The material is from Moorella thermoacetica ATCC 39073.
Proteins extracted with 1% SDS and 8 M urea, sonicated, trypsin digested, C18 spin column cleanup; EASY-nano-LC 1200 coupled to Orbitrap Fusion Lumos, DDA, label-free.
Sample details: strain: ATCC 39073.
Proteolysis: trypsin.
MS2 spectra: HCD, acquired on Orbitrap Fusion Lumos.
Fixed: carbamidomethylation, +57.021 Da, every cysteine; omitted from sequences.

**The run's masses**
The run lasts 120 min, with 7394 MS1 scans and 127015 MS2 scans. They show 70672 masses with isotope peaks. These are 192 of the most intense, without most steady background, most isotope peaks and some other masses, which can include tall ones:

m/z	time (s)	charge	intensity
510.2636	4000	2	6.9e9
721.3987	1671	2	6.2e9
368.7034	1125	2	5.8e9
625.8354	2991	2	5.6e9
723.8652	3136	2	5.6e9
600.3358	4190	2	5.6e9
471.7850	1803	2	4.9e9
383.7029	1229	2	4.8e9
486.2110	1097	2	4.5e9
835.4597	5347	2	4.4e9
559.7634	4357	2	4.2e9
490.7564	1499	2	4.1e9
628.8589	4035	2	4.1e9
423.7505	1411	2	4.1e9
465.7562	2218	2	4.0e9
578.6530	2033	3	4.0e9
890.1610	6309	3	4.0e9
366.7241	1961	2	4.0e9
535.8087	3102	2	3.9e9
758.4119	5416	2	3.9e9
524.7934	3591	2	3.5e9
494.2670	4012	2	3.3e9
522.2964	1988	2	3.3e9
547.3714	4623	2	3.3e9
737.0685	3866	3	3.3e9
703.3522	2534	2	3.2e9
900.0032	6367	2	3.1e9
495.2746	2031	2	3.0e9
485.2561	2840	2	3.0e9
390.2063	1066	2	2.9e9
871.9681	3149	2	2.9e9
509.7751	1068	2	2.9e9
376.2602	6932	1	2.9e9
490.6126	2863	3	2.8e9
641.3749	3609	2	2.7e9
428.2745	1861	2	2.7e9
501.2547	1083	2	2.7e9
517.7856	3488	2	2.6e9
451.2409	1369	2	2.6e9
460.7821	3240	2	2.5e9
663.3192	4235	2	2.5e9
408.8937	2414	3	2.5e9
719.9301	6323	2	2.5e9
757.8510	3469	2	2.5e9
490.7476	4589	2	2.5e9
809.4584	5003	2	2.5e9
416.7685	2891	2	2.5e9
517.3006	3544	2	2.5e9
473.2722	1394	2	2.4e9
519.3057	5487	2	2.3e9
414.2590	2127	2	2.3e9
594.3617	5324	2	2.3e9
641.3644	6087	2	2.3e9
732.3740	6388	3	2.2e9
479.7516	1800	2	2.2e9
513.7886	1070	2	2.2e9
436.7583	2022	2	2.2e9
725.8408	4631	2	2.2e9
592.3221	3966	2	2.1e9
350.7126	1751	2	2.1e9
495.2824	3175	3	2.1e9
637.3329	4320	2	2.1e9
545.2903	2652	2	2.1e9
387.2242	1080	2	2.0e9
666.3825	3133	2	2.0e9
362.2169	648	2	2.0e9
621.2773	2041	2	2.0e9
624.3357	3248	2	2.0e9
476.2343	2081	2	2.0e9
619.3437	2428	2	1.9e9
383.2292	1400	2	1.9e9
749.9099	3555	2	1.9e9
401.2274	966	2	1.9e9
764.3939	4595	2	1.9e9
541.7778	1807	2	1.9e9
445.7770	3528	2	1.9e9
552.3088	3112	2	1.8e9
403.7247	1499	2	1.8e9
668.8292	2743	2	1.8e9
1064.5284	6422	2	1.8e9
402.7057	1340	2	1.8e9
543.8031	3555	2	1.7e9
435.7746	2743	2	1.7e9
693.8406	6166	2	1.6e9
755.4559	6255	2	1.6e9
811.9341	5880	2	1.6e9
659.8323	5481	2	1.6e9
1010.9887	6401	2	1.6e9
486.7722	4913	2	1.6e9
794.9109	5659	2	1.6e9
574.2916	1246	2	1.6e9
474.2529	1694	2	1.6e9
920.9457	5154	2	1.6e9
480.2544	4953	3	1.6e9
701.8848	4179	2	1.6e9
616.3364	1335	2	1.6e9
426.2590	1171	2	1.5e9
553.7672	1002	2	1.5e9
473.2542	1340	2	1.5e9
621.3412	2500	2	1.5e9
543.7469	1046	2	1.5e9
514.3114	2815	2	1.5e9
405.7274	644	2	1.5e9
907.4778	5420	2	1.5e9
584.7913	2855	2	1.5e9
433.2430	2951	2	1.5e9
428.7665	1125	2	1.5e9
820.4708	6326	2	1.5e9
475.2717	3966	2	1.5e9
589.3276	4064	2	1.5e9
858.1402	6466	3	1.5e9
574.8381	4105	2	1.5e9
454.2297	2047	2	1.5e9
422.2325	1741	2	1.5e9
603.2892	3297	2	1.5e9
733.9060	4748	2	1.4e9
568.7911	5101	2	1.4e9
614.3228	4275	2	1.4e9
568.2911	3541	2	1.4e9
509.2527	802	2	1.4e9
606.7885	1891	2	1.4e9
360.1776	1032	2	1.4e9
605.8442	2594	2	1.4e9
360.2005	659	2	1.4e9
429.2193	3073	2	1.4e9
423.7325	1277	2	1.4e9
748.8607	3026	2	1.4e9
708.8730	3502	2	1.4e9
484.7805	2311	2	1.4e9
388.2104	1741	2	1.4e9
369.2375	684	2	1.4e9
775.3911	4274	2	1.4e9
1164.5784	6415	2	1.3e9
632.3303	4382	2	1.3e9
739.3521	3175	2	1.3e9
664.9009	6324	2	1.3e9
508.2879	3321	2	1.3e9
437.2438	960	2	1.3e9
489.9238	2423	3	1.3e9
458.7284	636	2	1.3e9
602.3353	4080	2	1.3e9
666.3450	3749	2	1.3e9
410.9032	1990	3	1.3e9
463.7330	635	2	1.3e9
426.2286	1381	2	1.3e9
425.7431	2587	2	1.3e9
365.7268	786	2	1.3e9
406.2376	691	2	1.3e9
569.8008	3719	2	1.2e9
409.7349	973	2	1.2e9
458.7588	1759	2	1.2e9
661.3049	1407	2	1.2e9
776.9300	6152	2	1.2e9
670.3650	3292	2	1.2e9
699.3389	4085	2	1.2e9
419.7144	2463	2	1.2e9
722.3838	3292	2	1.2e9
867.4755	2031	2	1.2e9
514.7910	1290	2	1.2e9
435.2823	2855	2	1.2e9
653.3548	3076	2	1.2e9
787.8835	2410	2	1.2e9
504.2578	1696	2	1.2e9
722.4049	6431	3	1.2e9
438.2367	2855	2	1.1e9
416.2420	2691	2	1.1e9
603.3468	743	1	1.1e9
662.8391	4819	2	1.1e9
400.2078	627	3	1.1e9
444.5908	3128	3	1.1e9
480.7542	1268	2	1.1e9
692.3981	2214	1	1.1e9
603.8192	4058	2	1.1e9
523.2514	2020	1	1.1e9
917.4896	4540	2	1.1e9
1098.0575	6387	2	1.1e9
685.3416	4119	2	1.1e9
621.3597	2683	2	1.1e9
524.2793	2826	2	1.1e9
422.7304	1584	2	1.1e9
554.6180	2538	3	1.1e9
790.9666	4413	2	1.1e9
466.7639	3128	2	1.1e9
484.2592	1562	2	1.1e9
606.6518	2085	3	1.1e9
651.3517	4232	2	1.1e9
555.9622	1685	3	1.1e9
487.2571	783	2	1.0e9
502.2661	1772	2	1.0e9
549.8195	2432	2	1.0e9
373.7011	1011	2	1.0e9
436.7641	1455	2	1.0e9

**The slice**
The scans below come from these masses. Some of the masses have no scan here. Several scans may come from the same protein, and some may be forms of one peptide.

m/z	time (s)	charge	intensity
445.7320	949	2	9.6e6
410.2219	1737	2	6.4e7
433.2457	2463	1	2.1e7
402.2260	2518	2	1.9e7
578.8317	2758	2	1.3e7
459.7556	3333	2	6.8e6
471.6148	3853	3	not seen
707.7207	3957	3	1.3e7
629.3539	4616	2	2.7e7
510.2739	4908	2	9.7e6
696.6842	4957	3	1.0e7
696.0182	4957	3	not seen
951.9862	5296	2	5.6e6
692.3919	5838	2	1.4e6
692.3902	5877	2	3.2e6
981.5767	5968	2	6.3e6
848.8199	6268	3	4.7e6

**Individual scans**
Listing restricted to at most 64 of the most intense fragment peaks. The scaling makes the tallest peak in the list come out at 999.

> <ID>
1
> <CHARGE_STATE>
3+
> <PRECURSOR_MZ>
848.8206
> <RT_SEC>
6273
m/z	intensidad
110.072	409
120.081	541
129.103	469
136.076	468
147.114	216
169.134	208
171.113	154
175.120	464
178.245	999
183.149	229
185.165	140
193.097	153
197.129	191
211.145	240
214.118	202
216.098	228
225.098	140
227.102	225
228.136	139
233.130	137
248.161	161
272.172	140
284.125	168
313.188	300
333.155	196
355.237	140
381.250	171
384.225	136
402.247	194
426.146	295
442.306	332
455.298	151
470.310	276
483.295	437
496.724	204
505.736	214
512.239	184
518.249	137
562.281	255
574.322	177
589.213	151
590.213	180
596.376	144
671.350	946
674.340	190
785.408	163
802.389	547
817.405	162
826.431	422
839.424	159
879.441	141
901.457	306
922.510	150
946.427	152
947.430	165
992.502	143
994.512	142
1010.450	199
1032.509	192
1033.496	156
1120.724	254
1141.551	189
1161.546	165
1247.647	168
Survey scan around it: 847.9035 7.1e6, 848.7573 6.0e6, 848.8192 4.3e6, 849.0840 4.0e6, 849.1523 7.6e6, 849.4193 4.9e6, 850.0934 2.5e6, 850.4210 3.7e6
Shortlist:
1) HSTGGVADTTTLVLAPLVAAAGVPVVK (0.35)
Protein: Pyrimidine-nucleoside phosphorylase (Moth_2275, Q2RG77), if the peptide is right
Peak identities: 110.072 H immonium, 129.103 y1-18, 147.114 y1, 225.098 b2, 442.306 y4, 505.736 b11-18(2+), 562.281 b12-18(2+), 596.376 y13(2+), 1010.450 b11-18, 1120.724 y12, 1141.551 b12

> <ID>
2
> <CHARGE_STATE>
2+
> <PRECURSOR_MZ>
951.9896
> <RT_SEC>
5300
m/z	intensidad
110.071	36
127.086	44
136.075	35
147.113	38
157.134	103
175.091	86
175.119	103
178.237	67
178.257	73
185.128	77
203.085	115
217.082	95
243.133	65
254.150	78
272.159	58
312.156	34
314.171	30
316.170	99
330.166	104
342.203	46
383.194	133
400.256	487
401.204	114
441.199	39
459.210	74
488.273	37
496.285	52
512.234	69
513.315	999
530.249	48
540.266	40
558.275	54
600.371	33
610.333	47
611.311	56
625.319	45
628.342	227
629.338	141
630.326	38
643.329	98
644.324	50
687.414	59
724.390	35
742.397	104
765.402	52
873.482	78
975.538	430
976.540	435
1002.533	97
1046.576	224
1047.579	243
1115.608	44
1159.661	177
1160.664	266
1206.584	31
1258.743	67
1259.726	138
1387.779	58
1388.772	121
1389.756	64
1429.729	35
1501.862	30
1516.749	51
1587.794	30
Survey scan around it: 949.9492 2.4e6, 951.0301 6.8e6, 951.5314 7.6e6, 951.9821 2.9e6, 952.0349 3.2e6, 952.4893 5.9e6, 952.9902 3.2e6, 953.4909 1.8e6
Shortlist:
1) AMIASGEQIEWSSIPGVK (0.99)
Protein: Pyrimidine-nucleoside phosphorylase (Moth_2275, Q2RG77)
Peak identities: 147.113 y1, 175.091 a2, 203.085 b2, 316.170 b3, 400.256 y4, 600.371 y6, 873.482 y8, 1002.533 y9, 1115.608 y10, 1429.729 y13, 1516.749 y14, 1587.794 y15

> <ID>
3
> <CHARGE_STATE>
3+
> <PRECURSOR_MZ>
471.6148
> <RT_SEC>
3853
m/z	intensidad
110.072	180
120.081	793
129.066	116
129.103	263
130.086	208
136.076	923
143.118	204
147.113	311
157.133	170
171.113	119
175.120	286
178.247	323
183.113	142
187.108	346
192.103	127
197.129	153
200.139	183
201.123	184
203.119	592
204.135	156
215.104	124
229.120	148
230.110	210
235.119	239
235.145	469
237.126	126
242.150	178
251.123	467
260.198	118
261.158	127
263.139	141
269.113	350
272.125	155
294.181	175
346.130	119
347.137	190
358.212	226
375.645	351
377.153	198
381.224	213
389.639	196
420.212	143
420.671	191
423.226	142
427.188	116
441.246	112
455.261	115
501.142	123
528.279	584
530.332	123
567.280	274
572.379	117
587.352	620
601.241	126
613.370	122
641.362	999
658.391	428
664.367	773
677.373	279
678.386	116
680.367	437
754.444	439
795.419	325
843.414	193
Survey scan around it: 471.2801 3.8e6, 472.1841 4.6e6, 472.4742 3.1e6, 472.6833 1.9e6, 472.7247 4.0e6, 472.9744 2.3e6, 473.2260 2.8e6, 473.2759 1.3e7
Shortlist:
1) RLEELLAGGAALAK as its M+1 isotope (0.90)
Protein: Pyrimidine-nucleoside phosphorylase (Moth_2275, Q2RG77)
Peak identities: 129.103 y1-18, 130.086 y1-17, 147.113 y1, 200.139 y2-18, 201.123 y2-17, 242.150 internal-LAG, 294.181 y7(2+), 381.224 b3-18, 528.279 b4, 530.332 y6, 587.352 y7, 613.370 a5, 641.362 b5, 658.391 y8, 754.444 b6

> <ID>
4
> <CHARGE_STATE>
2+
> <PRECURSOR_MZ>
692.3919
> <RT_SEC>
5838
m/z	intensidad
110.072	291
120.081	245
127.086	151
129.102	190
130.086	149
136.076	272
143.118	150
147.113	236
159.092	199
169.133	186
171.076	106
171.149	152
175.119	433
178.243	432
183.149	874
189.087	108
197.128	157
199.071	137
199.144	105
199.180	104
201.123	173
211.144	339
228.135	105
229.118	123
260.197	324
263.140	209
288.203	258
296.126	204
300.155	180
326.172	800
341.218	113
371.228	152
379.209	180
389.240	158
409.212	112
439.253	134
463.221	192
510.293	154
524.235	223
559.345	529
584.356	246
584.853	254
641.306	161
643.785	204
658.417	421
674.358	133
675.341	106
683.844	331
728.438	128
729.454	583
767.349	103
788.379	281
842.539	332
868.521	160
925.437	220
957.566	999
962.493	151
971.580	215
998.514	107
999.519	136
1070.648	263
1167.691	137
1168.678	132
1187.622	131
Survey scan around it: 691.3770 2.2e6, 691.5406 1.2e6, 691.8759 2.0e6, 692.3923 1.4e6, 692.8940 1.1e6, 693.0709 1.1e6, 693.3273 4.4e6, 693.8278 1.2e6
Shortlist:
1) ESPIDLAVGIELK (0.99)
Protein: Pyrimidine-nucleoside phosphorylase (Moth_2275, Q2RG77)
Peak identities: 129.102 y1-18, 130.086 y1-17, 147.113 y1, 189.087 a2, 199.071 b2-18, 228.135 internal-AVG, 260.197 y2, 296.126 b3-18, 300.155 internal-DLA, 326.172 internal-PID, 341.218 internal-LAVG, 371.228 y3-18, 389.240 y3, 409.212 b4-18, 439.253 internal-PIDL, 510.293 internal-PIDLA, 524.235 b5-18, 559.345 y5, 584.356 y11(2+), 584.853 y11(2+)+i, 658.417 y6, 729.454 y7, 842.539 y8, 957.566 y9, 1070.648 y10, 1167.691 y11

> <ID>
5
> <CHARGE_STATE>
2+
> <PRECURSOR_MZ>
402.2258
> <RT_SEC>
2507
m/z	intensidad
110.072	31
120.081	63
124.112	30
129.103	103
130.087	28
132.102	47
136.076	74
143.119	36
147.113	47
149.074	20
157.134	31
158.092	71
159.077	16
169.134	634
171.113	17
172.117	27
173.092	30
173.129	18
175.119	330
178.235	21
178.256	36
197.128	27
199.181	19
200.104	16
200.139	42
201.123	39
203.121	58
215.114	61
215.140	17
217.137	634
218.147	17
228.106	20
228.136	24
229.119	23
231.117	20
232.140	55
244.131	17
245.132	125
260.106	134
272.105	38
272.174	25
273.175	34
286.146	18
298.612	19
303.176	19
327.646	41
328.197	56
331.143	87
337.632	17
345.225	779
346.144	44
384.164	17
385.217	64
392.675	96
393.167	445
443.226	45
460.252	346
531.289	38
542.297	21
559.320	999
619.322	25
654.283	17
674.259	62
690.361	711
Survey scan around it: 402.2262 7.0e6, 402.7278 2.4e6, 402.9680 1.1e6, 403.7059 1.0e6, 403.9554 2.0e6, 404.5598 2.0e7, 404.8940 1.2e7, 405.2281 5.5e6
Shortlist:
1) IMVDLGR (0.99)
Protein: Pyrimidine-nucleoside phosphorylase (Moth_2275, Q2RG77)
Peak identities: 143.119 internal-LG-28, 158.092 y1-17, 171.113 internal-LG, 175.119 y1, 201.123 internal-DL-28, 203.121 internal-MV-28, 215.114 y2-17, 217.137 a2, 229.119 internal-DL, 231.117 internal-MV, 232.140 y2, 245.132 b2, 328.197 y3-17, 345.225 y3, 346.144 internal-MVD, 443.226 y4-17, 460.252 y4, 542.297 y5-17, 559.320 y5, 690.361 y6

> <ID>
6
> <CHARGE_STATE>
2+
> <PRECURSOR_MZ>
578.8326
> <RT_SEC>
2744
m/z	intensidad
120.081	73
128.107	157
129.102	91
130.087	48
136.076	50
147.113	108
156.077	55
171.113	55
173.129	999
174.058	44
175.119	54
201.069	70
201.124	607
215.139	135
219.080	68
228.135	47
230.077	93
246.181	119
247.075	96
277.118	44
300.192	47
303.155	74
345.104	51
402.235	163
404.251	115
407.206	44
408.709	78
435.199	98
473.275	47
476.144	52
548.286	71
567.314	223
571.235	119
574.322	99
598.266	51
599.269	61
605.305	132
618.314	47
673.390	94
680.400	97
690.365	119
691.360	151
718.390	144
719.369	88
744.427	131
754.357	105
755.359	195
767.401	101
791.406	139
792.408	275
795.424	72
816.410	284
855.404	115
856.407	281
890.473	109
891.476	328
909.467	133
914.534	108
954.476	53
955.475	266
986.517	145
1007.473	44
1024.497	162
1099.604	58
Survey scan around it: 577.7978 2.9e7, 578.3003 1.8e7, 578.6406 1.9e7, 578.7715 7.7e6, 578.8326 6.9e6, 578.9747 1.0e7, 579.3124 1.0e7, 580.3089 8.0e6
Shortlist:
1) EIGLAVTAPTGK (0.90)
Protein: Pyrimidine-nucleoside phosphorylase (Moth_2275, Q2RG77)
Peak identities: 129.102 y1-18, 130.087 y1-17, 147.113 y1, 215.139 a2, 402.235 y4, 473.275 y5, 574.322 y6, 673.390 y7, 744.427 y8, 914.534 y10
Further peaks fit a co-eluting peptide: MDNDIYGSIK, charge 2, m/z 578.27; its peaks: 247.075 b2, 404.251 y4, 476.144 b4, 567.314 y5, 680.400 y6, 795.424 y7, 909.467 y8, 1024.497 y9

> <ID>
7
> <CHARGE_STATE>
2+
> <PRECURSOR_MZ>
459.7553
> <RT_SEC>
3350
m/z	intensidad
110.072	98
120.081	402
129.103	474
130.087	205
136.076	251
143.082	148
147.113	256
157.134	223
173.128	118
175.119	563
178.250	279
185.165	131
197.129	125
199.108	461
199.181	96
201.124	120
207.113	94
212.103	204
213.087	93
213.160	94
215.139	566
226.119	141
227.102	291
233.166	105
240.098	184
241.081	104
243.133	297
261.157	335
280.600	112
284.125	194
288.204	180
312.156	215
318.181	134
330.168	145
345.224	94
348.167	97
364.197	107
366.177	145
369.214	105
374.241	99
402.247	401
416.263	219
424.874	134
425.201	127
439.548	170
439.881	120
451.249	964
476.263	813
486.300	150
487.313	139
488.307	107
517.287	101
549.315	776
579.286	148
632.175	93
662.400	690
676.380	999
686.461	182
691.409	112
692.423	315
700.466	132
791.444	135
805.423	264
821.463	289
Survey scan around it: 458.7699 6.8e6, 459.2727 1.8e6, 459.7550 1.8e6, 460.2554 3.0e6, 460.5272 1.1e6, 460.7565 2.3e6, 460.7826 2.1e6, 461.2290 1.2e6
Shortlist:
1) LESIPGFR (0.75)
Protein: Pyrimidine-nucleoside phosphorylase (Moth_2275, Q2RG77), if the peptide is right
Peak identities: 120.081 F immonium, 175.119 y1, 215.139 a2, 243.133 b2, 312.156 b3-18, 330.168 b3, 476.263 y4, 676.380 y6, 805.423 y7
Further peaks fit a co-eluting peptide: QELFNLR, charge 2, m/z 460.26; its peaks: 288.204 y2, 402.247 y3, 549.315 y4, 662.400 y5, 791.444 y6

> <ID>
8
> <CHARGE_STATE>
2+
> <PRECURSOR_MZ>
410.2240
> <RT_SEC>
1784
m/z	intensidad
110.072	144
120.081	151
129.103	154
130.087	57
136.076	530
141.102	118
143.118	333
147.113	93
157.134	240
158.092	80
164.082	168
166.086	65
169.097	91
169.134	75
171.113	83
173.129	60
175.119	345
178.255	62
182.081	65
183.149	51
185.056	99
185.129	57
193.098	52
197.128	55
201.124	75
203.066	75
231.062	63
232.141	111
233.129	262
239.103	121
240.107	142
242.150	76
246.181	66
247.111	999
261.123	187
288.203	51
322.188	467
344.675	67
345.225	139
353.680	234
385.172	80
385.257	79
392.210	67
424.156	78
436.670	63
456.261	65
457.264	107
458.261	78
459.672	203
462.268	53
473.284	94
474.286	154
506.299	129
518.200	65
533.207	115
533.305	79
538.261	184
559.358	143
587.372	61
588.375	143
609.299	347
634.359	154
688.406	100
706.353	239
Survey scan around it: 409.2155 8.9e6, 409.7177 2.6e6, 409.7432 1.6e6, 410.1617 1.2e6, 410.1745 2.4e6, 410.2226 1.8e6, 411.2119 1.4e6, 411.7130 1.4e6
Shortlist:
1) IPATDFR (0.85)
2) IM[Oxidation]VDLGR (0.10)
More than one sequence is compatible with the scan.
Protein: BREX system P-loop protein BrxC (Moth_2242, Q2RGB0)
Peak identities, assuming the first: 120.081 F immonium, 158.092 y1-17, 175.119 y1, 183.149 a2, 261.123 y4-17(2+), 322.188 y2, 344.675 y6-18(2+), 353.680 y6(2+), 385.172 internal-PATD, 538.261 y4, 609.299 y5, 706.353 y6

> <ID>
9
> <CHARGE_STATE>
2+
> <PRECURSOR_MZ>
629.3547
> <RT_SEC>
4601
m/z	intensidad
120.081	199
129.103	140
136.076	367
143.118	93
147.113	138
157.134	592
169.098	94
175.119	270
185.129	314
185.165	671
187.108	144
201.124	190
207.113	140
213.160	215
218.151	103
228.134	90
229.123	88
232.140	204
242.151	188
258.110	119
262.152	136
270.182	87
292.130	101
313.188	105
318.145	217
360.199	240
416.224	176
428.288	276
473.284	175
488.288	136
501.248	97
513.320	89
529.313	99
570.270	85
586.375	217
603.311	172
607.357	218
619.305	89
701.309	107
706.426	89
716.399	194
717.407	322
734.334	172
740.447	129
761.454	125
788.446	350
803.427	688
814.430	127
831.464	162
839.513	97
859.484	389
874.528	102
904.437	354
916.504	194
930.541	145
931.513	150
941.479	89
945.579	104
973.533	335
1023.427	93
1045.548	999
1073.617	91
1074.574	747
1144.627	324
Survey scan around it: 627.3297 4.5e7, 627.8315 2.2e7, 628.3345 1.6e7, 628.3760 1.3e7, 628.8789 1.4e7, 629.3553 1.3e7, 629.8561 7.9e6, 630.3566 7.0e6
Shortlist:
1) LVGEAAMLLGAGR (0.99)
Protein: Pyrimidine-nucleoside phosphorylase (Moth_2275, Q2RG77)
Peak identities: 175.119 y1, 185.165 a2, 213.160 b2, 232.140 y2, 242.151 internal-LGA, 258.110 internal-GEA, 270.182 b3, 360.199 y4, 473.284 y5, 717.407 y7, 788.446 y8, 859.484 y9, 1045.548 y11, 1144.627 y12
Further peaks fit a co-eluting peptide: AITGLSLDEALR, charge 2, m/z 629.86; its peaks: 185.129 b2, 603.311 y5, 716.399 y6, 803.427 y7, 973.533 y9, 1074.574 y10

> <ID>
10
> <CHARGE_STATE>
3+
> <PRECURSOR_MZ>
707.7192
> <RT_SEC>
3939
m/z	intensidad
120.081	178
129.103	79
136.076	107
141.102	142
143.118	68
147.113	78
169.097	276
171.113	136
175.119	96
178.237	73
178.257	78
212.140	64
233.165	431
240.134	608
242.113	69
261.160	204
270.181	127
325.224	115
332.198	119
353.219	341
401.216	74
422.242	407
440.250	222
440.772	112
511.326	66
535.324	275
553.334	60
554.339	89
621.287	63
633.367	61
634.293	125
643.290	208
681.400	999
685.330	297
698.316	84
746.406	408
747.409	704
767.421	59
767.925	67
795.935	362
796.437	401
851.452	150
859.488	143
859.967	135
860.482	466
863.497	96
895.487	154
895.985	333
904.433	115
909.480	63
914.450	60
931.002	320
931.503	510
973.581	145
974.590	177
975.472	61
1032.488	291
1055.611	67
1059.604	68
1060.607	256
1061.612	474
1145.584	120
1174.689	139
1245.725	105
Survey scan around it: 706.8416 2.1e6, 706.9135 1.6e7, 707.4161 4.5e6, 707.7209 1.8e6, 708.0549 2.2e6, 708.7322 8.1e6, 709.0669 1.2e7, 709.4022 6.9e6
Shortlist:
1) FIAAQGGDPAVVDRPELLPR (0.90)
Protein: Pyrimidine-nucleoside phosphorylase (Moth_2275, Q2RG77)
Peak identities: 120.081 F immonium, 175.119 y1, 233.165 a2, 261.160 b2, 270.181 internal-AVV, 332.198 b3, 440.772 y7(2+), 681.400 y12(2+), 767.421 y14(2+), 767.925 y14(2+)+i, 795.935 y15(2+), 796.437 y15(2+)+i, 851.452 y16-17(2+), 859.967 y16(2+), 895.487 y17(2+), 931.002 y18(2+), 931.503 y18(2+)+i

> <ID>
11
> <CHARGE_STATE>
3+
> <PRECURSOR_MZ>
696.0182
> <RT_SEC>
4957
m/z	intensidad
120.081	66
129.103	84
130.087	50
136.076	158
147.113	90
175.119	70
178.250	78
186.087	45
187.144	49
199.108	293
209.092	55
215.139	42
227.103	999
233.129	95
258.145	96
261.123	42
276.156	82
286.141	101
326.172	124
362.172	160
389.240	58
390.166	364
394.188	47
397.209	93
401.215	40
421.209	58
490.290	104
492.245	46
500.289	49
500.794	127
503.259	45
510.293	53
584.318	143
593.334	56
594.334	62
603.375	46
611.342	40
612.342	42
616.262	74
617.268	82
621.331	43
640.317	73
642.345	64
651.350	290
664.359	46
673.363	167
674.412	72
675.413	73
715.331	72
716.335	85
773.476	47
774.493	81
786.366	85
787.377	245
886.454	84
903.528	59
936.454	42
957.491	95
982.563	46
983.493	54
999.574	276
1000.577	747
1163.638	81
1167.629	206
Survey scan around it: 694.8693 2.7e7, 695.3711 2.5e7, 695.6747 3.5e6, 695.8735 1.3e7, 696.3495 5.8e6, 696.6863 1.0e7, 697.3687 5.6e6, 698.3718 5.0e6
Shortlist:
1) LGDYVNAGEPLAVFHVNDR (0.90)
Protein: Pyrimidine-nucleoside phosphorylase (Moth_2275, Q2RG77)
Peak identities: 120.081 F immonium, 136.076 Y immonium, 175.119 y1, 258.145 a3, 286.141 b3, 397.209 internal-GEPL, 503.259 y4, 584.318 y10(2+), 640.317 y5, 886.454 y7, 957.491 y8, 1167.629 y10

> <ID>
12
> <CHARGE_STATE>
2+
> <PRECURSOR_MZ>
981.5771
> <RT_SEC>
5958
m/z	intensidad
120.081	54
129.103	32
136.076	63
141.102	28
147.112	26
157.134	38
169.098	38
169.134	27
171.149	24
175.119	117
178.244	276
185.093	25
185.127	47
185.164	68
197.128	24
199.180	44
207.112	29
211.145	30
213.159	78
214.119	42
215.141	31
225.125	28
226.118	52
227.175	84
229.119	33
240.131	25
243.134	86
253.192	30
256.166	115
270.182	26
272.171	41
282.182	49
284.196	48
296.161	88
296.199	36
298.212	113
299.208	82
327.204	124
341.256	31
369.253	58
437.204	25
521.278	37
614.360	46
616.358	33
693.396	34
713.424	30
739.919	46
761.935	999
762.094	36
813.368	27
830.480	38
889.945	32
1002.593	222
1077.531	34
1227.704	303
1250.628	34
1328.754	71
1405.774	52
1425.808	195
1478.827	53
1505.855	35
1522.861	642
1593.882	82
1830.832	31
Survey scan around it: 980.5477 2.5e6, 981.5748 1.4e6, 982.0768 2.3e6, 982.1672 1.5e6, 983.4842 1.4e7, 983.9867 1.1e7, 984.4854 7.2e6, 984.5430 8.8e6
Shortlist:
1) ILAAAPPTPQPLVYEIIR (0.99)
Protein: Pyrimidine-nucleoside phosphorylase (Moth_2275, Q2RG77)
Peak identities: 136.076 Y immonium, 141.102 internal-AP-28, 157.134 internal-LA-28, 169.098 internal-AP, 175.119 y1, 185.127 internal-LA, 185.164 internal-LV-28, 199.180 a2, 211.145 internal-PL, 213.159 internal-LV, 214.119 internal-AAA, 215.141 internal-EI-28, 225.125 internal-EI-18, 226.118 internal-PQ, 227.175 b2, 243.134 internal-EI, 256.166 internal-LAA, 296.161 internal-PPT, 298.212 b3, 327.204 internal-LAAA, 341.256 a4, 369.253 b4, 614.360 y10(2+), 693.396 y5, 761.935 y13(2+), 1002.593 y8, 1227.704 y10, 1328.754 y11, 1425.808 y12, 1505.855 y13-17, 1522.861 y13, 1593.882 y14

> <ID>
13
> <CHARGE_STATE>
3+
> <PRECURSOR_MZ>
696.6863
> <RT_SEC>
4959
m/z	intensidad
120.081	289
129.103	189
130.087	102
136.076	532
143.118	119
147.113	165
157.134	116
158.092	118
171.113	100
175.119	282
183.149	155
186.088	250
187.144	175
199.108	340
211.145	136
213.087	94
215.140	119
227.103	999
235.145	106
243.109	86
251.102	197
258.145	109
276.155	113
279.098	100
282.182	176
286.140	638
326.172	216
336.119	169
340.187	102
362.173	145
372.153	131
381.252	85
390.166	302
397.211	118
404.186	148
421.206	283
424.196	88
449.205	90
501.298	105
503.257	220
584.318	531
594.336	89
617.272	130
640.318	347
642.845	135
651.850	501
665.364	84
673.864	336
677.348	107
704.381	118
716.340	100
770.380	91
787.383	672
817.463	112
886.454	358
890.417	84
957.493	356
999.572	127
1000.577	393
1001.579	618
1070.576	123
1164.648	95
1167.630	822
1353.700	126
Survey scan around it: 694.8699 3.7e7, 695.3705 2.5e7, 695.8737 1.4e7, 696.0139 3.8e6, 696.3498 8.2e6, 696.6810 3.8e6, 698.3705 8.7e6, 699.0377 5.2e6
Shortlist:
1) LGDYVNAGEPLAVFHVNDR as its M+2 isotope (0.90)
2) LGDYVN[Deamidated]AGEPLAVFHVNDR as its M+1 isotope (0.05)
A deamidated peptide is hard to tell from a heavier isotope of the unmodified one.
Protein: Pyrimidine-nucleoside phosphorylase (Moth_2275, Q2RG77)
Peak identities, assuming the first: 120.081 F immonium, 136.076 Y immonium, 143.118 a2, 158.092 y1-17, 171.113 b2, 175.119 y1, 183.149 internal-PL-28, 186.088 internal-NA, 199.108 internal-EP-28, 211.145 internal-PL, 227.103 internal-EP, 243.109 internal-NAG, 251.102 internal-DY-28, 258.145 a3, 279.098 internal-DY, 282.182 internal-PLA, 286.140 b3, 336.119 internal-GDY, 340.187 internal-EPL, 372.153 internal-NAGE, 381.252 internal-PLAV, 397.211 internal-GEPL, 404.186 y3, 421.206 a4, 449.205 b4, 503.257 y4, 584.318 y10(2+), 640.318 y5, 677.348 y12(2+), 787.383 y6, 886.454 y7, 957.493 y8, 1070.576 y9, 1167.630 y10, 1353.700 y12

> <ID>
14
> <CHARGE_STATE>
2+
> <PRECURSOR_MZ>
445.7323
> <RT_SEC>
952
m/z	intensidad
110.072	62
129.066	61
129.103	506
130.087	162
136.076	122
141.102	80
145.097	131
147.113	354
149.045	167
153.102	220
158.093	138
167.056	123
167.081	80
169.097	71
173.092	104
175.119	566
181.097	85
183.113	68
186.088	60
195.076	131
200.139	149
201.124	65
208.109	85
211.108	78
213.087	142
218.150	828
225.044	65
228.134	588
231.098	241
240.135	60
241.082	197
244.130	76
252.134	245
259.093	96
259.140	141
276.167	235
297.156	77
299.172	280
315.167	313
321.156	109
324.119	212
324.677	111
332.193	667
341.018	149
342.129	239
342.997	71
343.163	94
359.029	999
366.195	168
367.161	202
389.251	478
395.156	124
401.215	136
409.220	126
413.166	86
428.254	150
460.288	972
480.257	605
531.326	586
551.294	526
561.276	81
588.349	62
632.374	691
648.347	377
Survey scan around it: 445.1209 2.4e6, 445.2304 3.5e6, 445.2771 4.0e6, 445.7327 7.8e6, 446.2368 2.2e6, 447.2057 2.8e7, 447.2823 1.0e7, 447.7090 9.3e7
Shortlist:
1) EETAALTR (0.99)
Protein: Pyrimidine-nucleoside phosphorylase (Moth_2275, Q2RG77)
Peak identities: 158.093 y1-17, 175.119 y1, 231.098 a2, 241.082 b2-18, 244.130 internal-TAA, 259.093 b2, 259.140 y2-17, 276.167 y2, 342.129 b3-18, 389.251 y3, 413.166 b4-18, 460.288 y4, 531.326 y5, 632.374 y6

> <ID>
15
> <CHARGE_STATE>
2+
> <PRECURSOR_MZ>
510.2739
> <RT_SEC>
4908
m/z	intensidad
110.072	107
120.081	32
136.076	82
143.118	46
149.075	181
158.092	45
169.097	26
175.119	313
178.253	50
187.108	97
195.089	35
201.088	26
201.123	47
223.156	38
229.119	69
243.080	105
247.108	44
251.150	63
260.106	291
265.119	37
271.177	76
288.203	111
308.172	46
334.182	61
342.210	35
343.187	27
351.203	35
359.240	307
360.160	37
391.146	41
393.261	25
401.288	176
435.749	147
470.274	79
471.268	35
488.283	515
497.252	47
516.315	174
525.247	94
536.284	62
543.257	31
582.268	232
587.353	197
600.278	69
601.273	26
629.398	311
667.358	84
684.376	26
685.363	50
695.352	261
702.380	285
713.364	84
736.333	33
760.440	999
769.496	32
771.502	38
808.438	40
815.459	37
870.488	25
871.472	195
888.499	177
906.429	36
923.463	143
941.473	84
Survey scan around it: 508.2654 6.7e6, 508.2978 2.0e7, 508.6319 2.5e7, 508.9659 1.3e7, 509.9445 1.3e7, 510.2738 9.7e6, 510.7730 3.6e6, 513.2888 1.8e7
Shortlist:
1) MQMLDLIR (0.99)
Protein: Pyrimidine-nucleoside phosphorylase (Moth_2275, Q2RG77)
Peak identities: 158.092 y1-17, 175.119 y1, 201.123 internal-LD-28, 229.119 internal-LD, 243.080 b2-17, 260.106 b2, 271.177 y2-17, 288.203 y2, 360.160 internal-MLD, 391.146 b3, 401.288 y3, 435.749 y7-18(2+), 516.315 y4, 629.398 y5, 760.440 y6, 870.488 y7-18, 871.472 y7-17, 888.499 y7
Further peaks fit a co-eluting peptide: EYLHGLIDVEALR, charge 3, m/z 509.94; its peaks: 359.240 y3, 488.283 y4, 543.257 b4, 587.353 y5, 600.278 b5, 702.380 y6, 713.364 b6, 815.459 y7, 941.473 b8

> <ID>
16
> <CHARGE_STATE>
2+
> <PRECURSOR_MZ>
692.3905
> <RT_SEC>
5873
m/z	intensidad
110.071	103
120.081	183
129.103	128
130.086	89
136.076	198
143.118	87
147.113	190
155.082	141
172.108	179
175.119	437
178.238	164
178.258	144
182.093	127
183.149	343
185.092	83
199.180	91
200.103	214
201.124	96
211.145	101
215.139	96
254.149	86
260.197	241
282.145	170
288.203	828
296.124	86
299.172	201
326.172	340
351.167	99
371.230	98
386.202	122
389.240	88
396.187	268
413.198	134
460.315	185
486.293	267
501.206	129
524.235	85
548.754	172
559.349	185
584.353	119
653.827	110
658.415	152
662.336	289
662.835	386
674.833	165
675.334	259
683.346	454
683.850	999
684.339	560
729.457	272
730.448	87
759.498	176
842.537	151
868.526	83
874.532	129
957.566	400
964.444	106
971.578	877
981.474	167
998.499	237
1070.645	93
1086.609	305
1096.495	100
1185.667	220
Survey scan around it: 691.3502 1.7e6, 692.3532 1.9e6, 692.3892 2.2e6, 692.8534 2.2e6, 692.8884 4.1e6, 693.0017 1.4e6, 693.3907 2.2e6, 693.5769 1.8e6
The same precursor as scan 4. Recurring here: scan 4's y3, y5, y6, y7, y8, y9, y10 and y11(2+).
Shortlist:
1) ESPIDLAVGIELK (0.99)
Protein: Pyrimidine-nucleoside phosphorylase (Moth_2275, Q2RG77)
Peak identities: 129.103 y1-18, 130.086 y1-17, 147.113 y1, 260.197 y2, 296.124 b3-18, 371.230 y3-18, 389.240 y3, 524.235 b5-18, 559.349 y5, 584.353 y11(2+), 658.415 y6, 729.457 y7, 842.537 y8, 957.566 y9, 1070.645 y10

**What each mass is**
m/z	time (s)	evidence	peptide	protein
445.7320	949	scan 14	EETAALTR	Pyrimidine-nucleoside phosphorylase (Q2RG77)
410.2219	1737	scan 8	IPATDFR	BREX system P-loop protein BrxC (Q2RGB0)
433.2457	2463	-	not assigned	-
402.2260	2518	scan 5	IMVDLGR	Pyrimidine-nucleoside phosphorylase (Q2RG77)
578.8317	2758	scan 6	EIGLAVTAPTGK	Pyrimidine-nucleoside phosphorylase (Q2RG77)
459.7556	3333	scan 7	LESIPGFR (uncertain)	Pyrimidine-nucleoside phosphorylase (Q2RG77), if the peptide is right
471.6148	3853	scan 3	RLEELLAGGAALAK as its M+1 isotope	Pyrimidine-nucleoside phosphorylase (Q2RG77)
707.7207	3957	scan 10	FIAAQGGDPAVVDRPELLPR	Pyrimidine-nucleoside phosphorylase (Q2RG77)
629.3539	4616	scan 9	LVGEAAMLLGAGR	Pyrimidine-nucleoside phosphorylase (Q2RG77)
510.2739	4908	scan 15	MQMLDLIR	Pyrimidine-nucleoside phosphorylase (Q2RG77)
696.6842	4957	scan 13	LGDYVNAGEPLAVFHVNDR as its M+2 isotope	Pyrimidine-nucleoside phosphorylase (Q2RG77)
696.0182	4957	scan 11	LGDYVNAGEPLAVFHVNDR	Pyrimidine-nucleoside phosphorylase (Q2RG77)
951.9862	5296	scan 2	AMIASGEQIEWSSIPGVK	Pyrimidine-nucleoside phosphorylase (Q2RG77)
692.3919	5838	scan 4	ESPIDLAVGIELK	Pyrimidine-nucleoside phosphorylase (Q2RG77)
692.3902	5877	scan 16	ESPIDLAVGIELK	Pyrimidine-nucleoside phosphorylase (Q2RG77)
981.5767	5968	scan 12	ILAAAPPTPQPLVYEIIR	Pyrimidine-nucleoside phosphorylase (Q2RG77)
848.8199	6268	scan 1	HSTGGVADTTTLVLAPLVAAAGVPVVK (only a guess)	Pyrimidine-nucleoside phosphorylase (Q2RG77), if the peptide is right

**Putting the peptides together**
- Scans 2, 3, 4, 5, 6, 9, 10, 11, 12, 13, 14, 15 and 16: 11 peptides of Pyrimidine-nucleoside phosphorylase (Moth_2275, Q2RG77). These scans cover residues 1-8, 53-78, 145-156, 220-226, 295-308, 312-331, 353-365, 369-381, 384-402 and 417-434 of its 435 residues. Scans 1 and 7 may belong here too.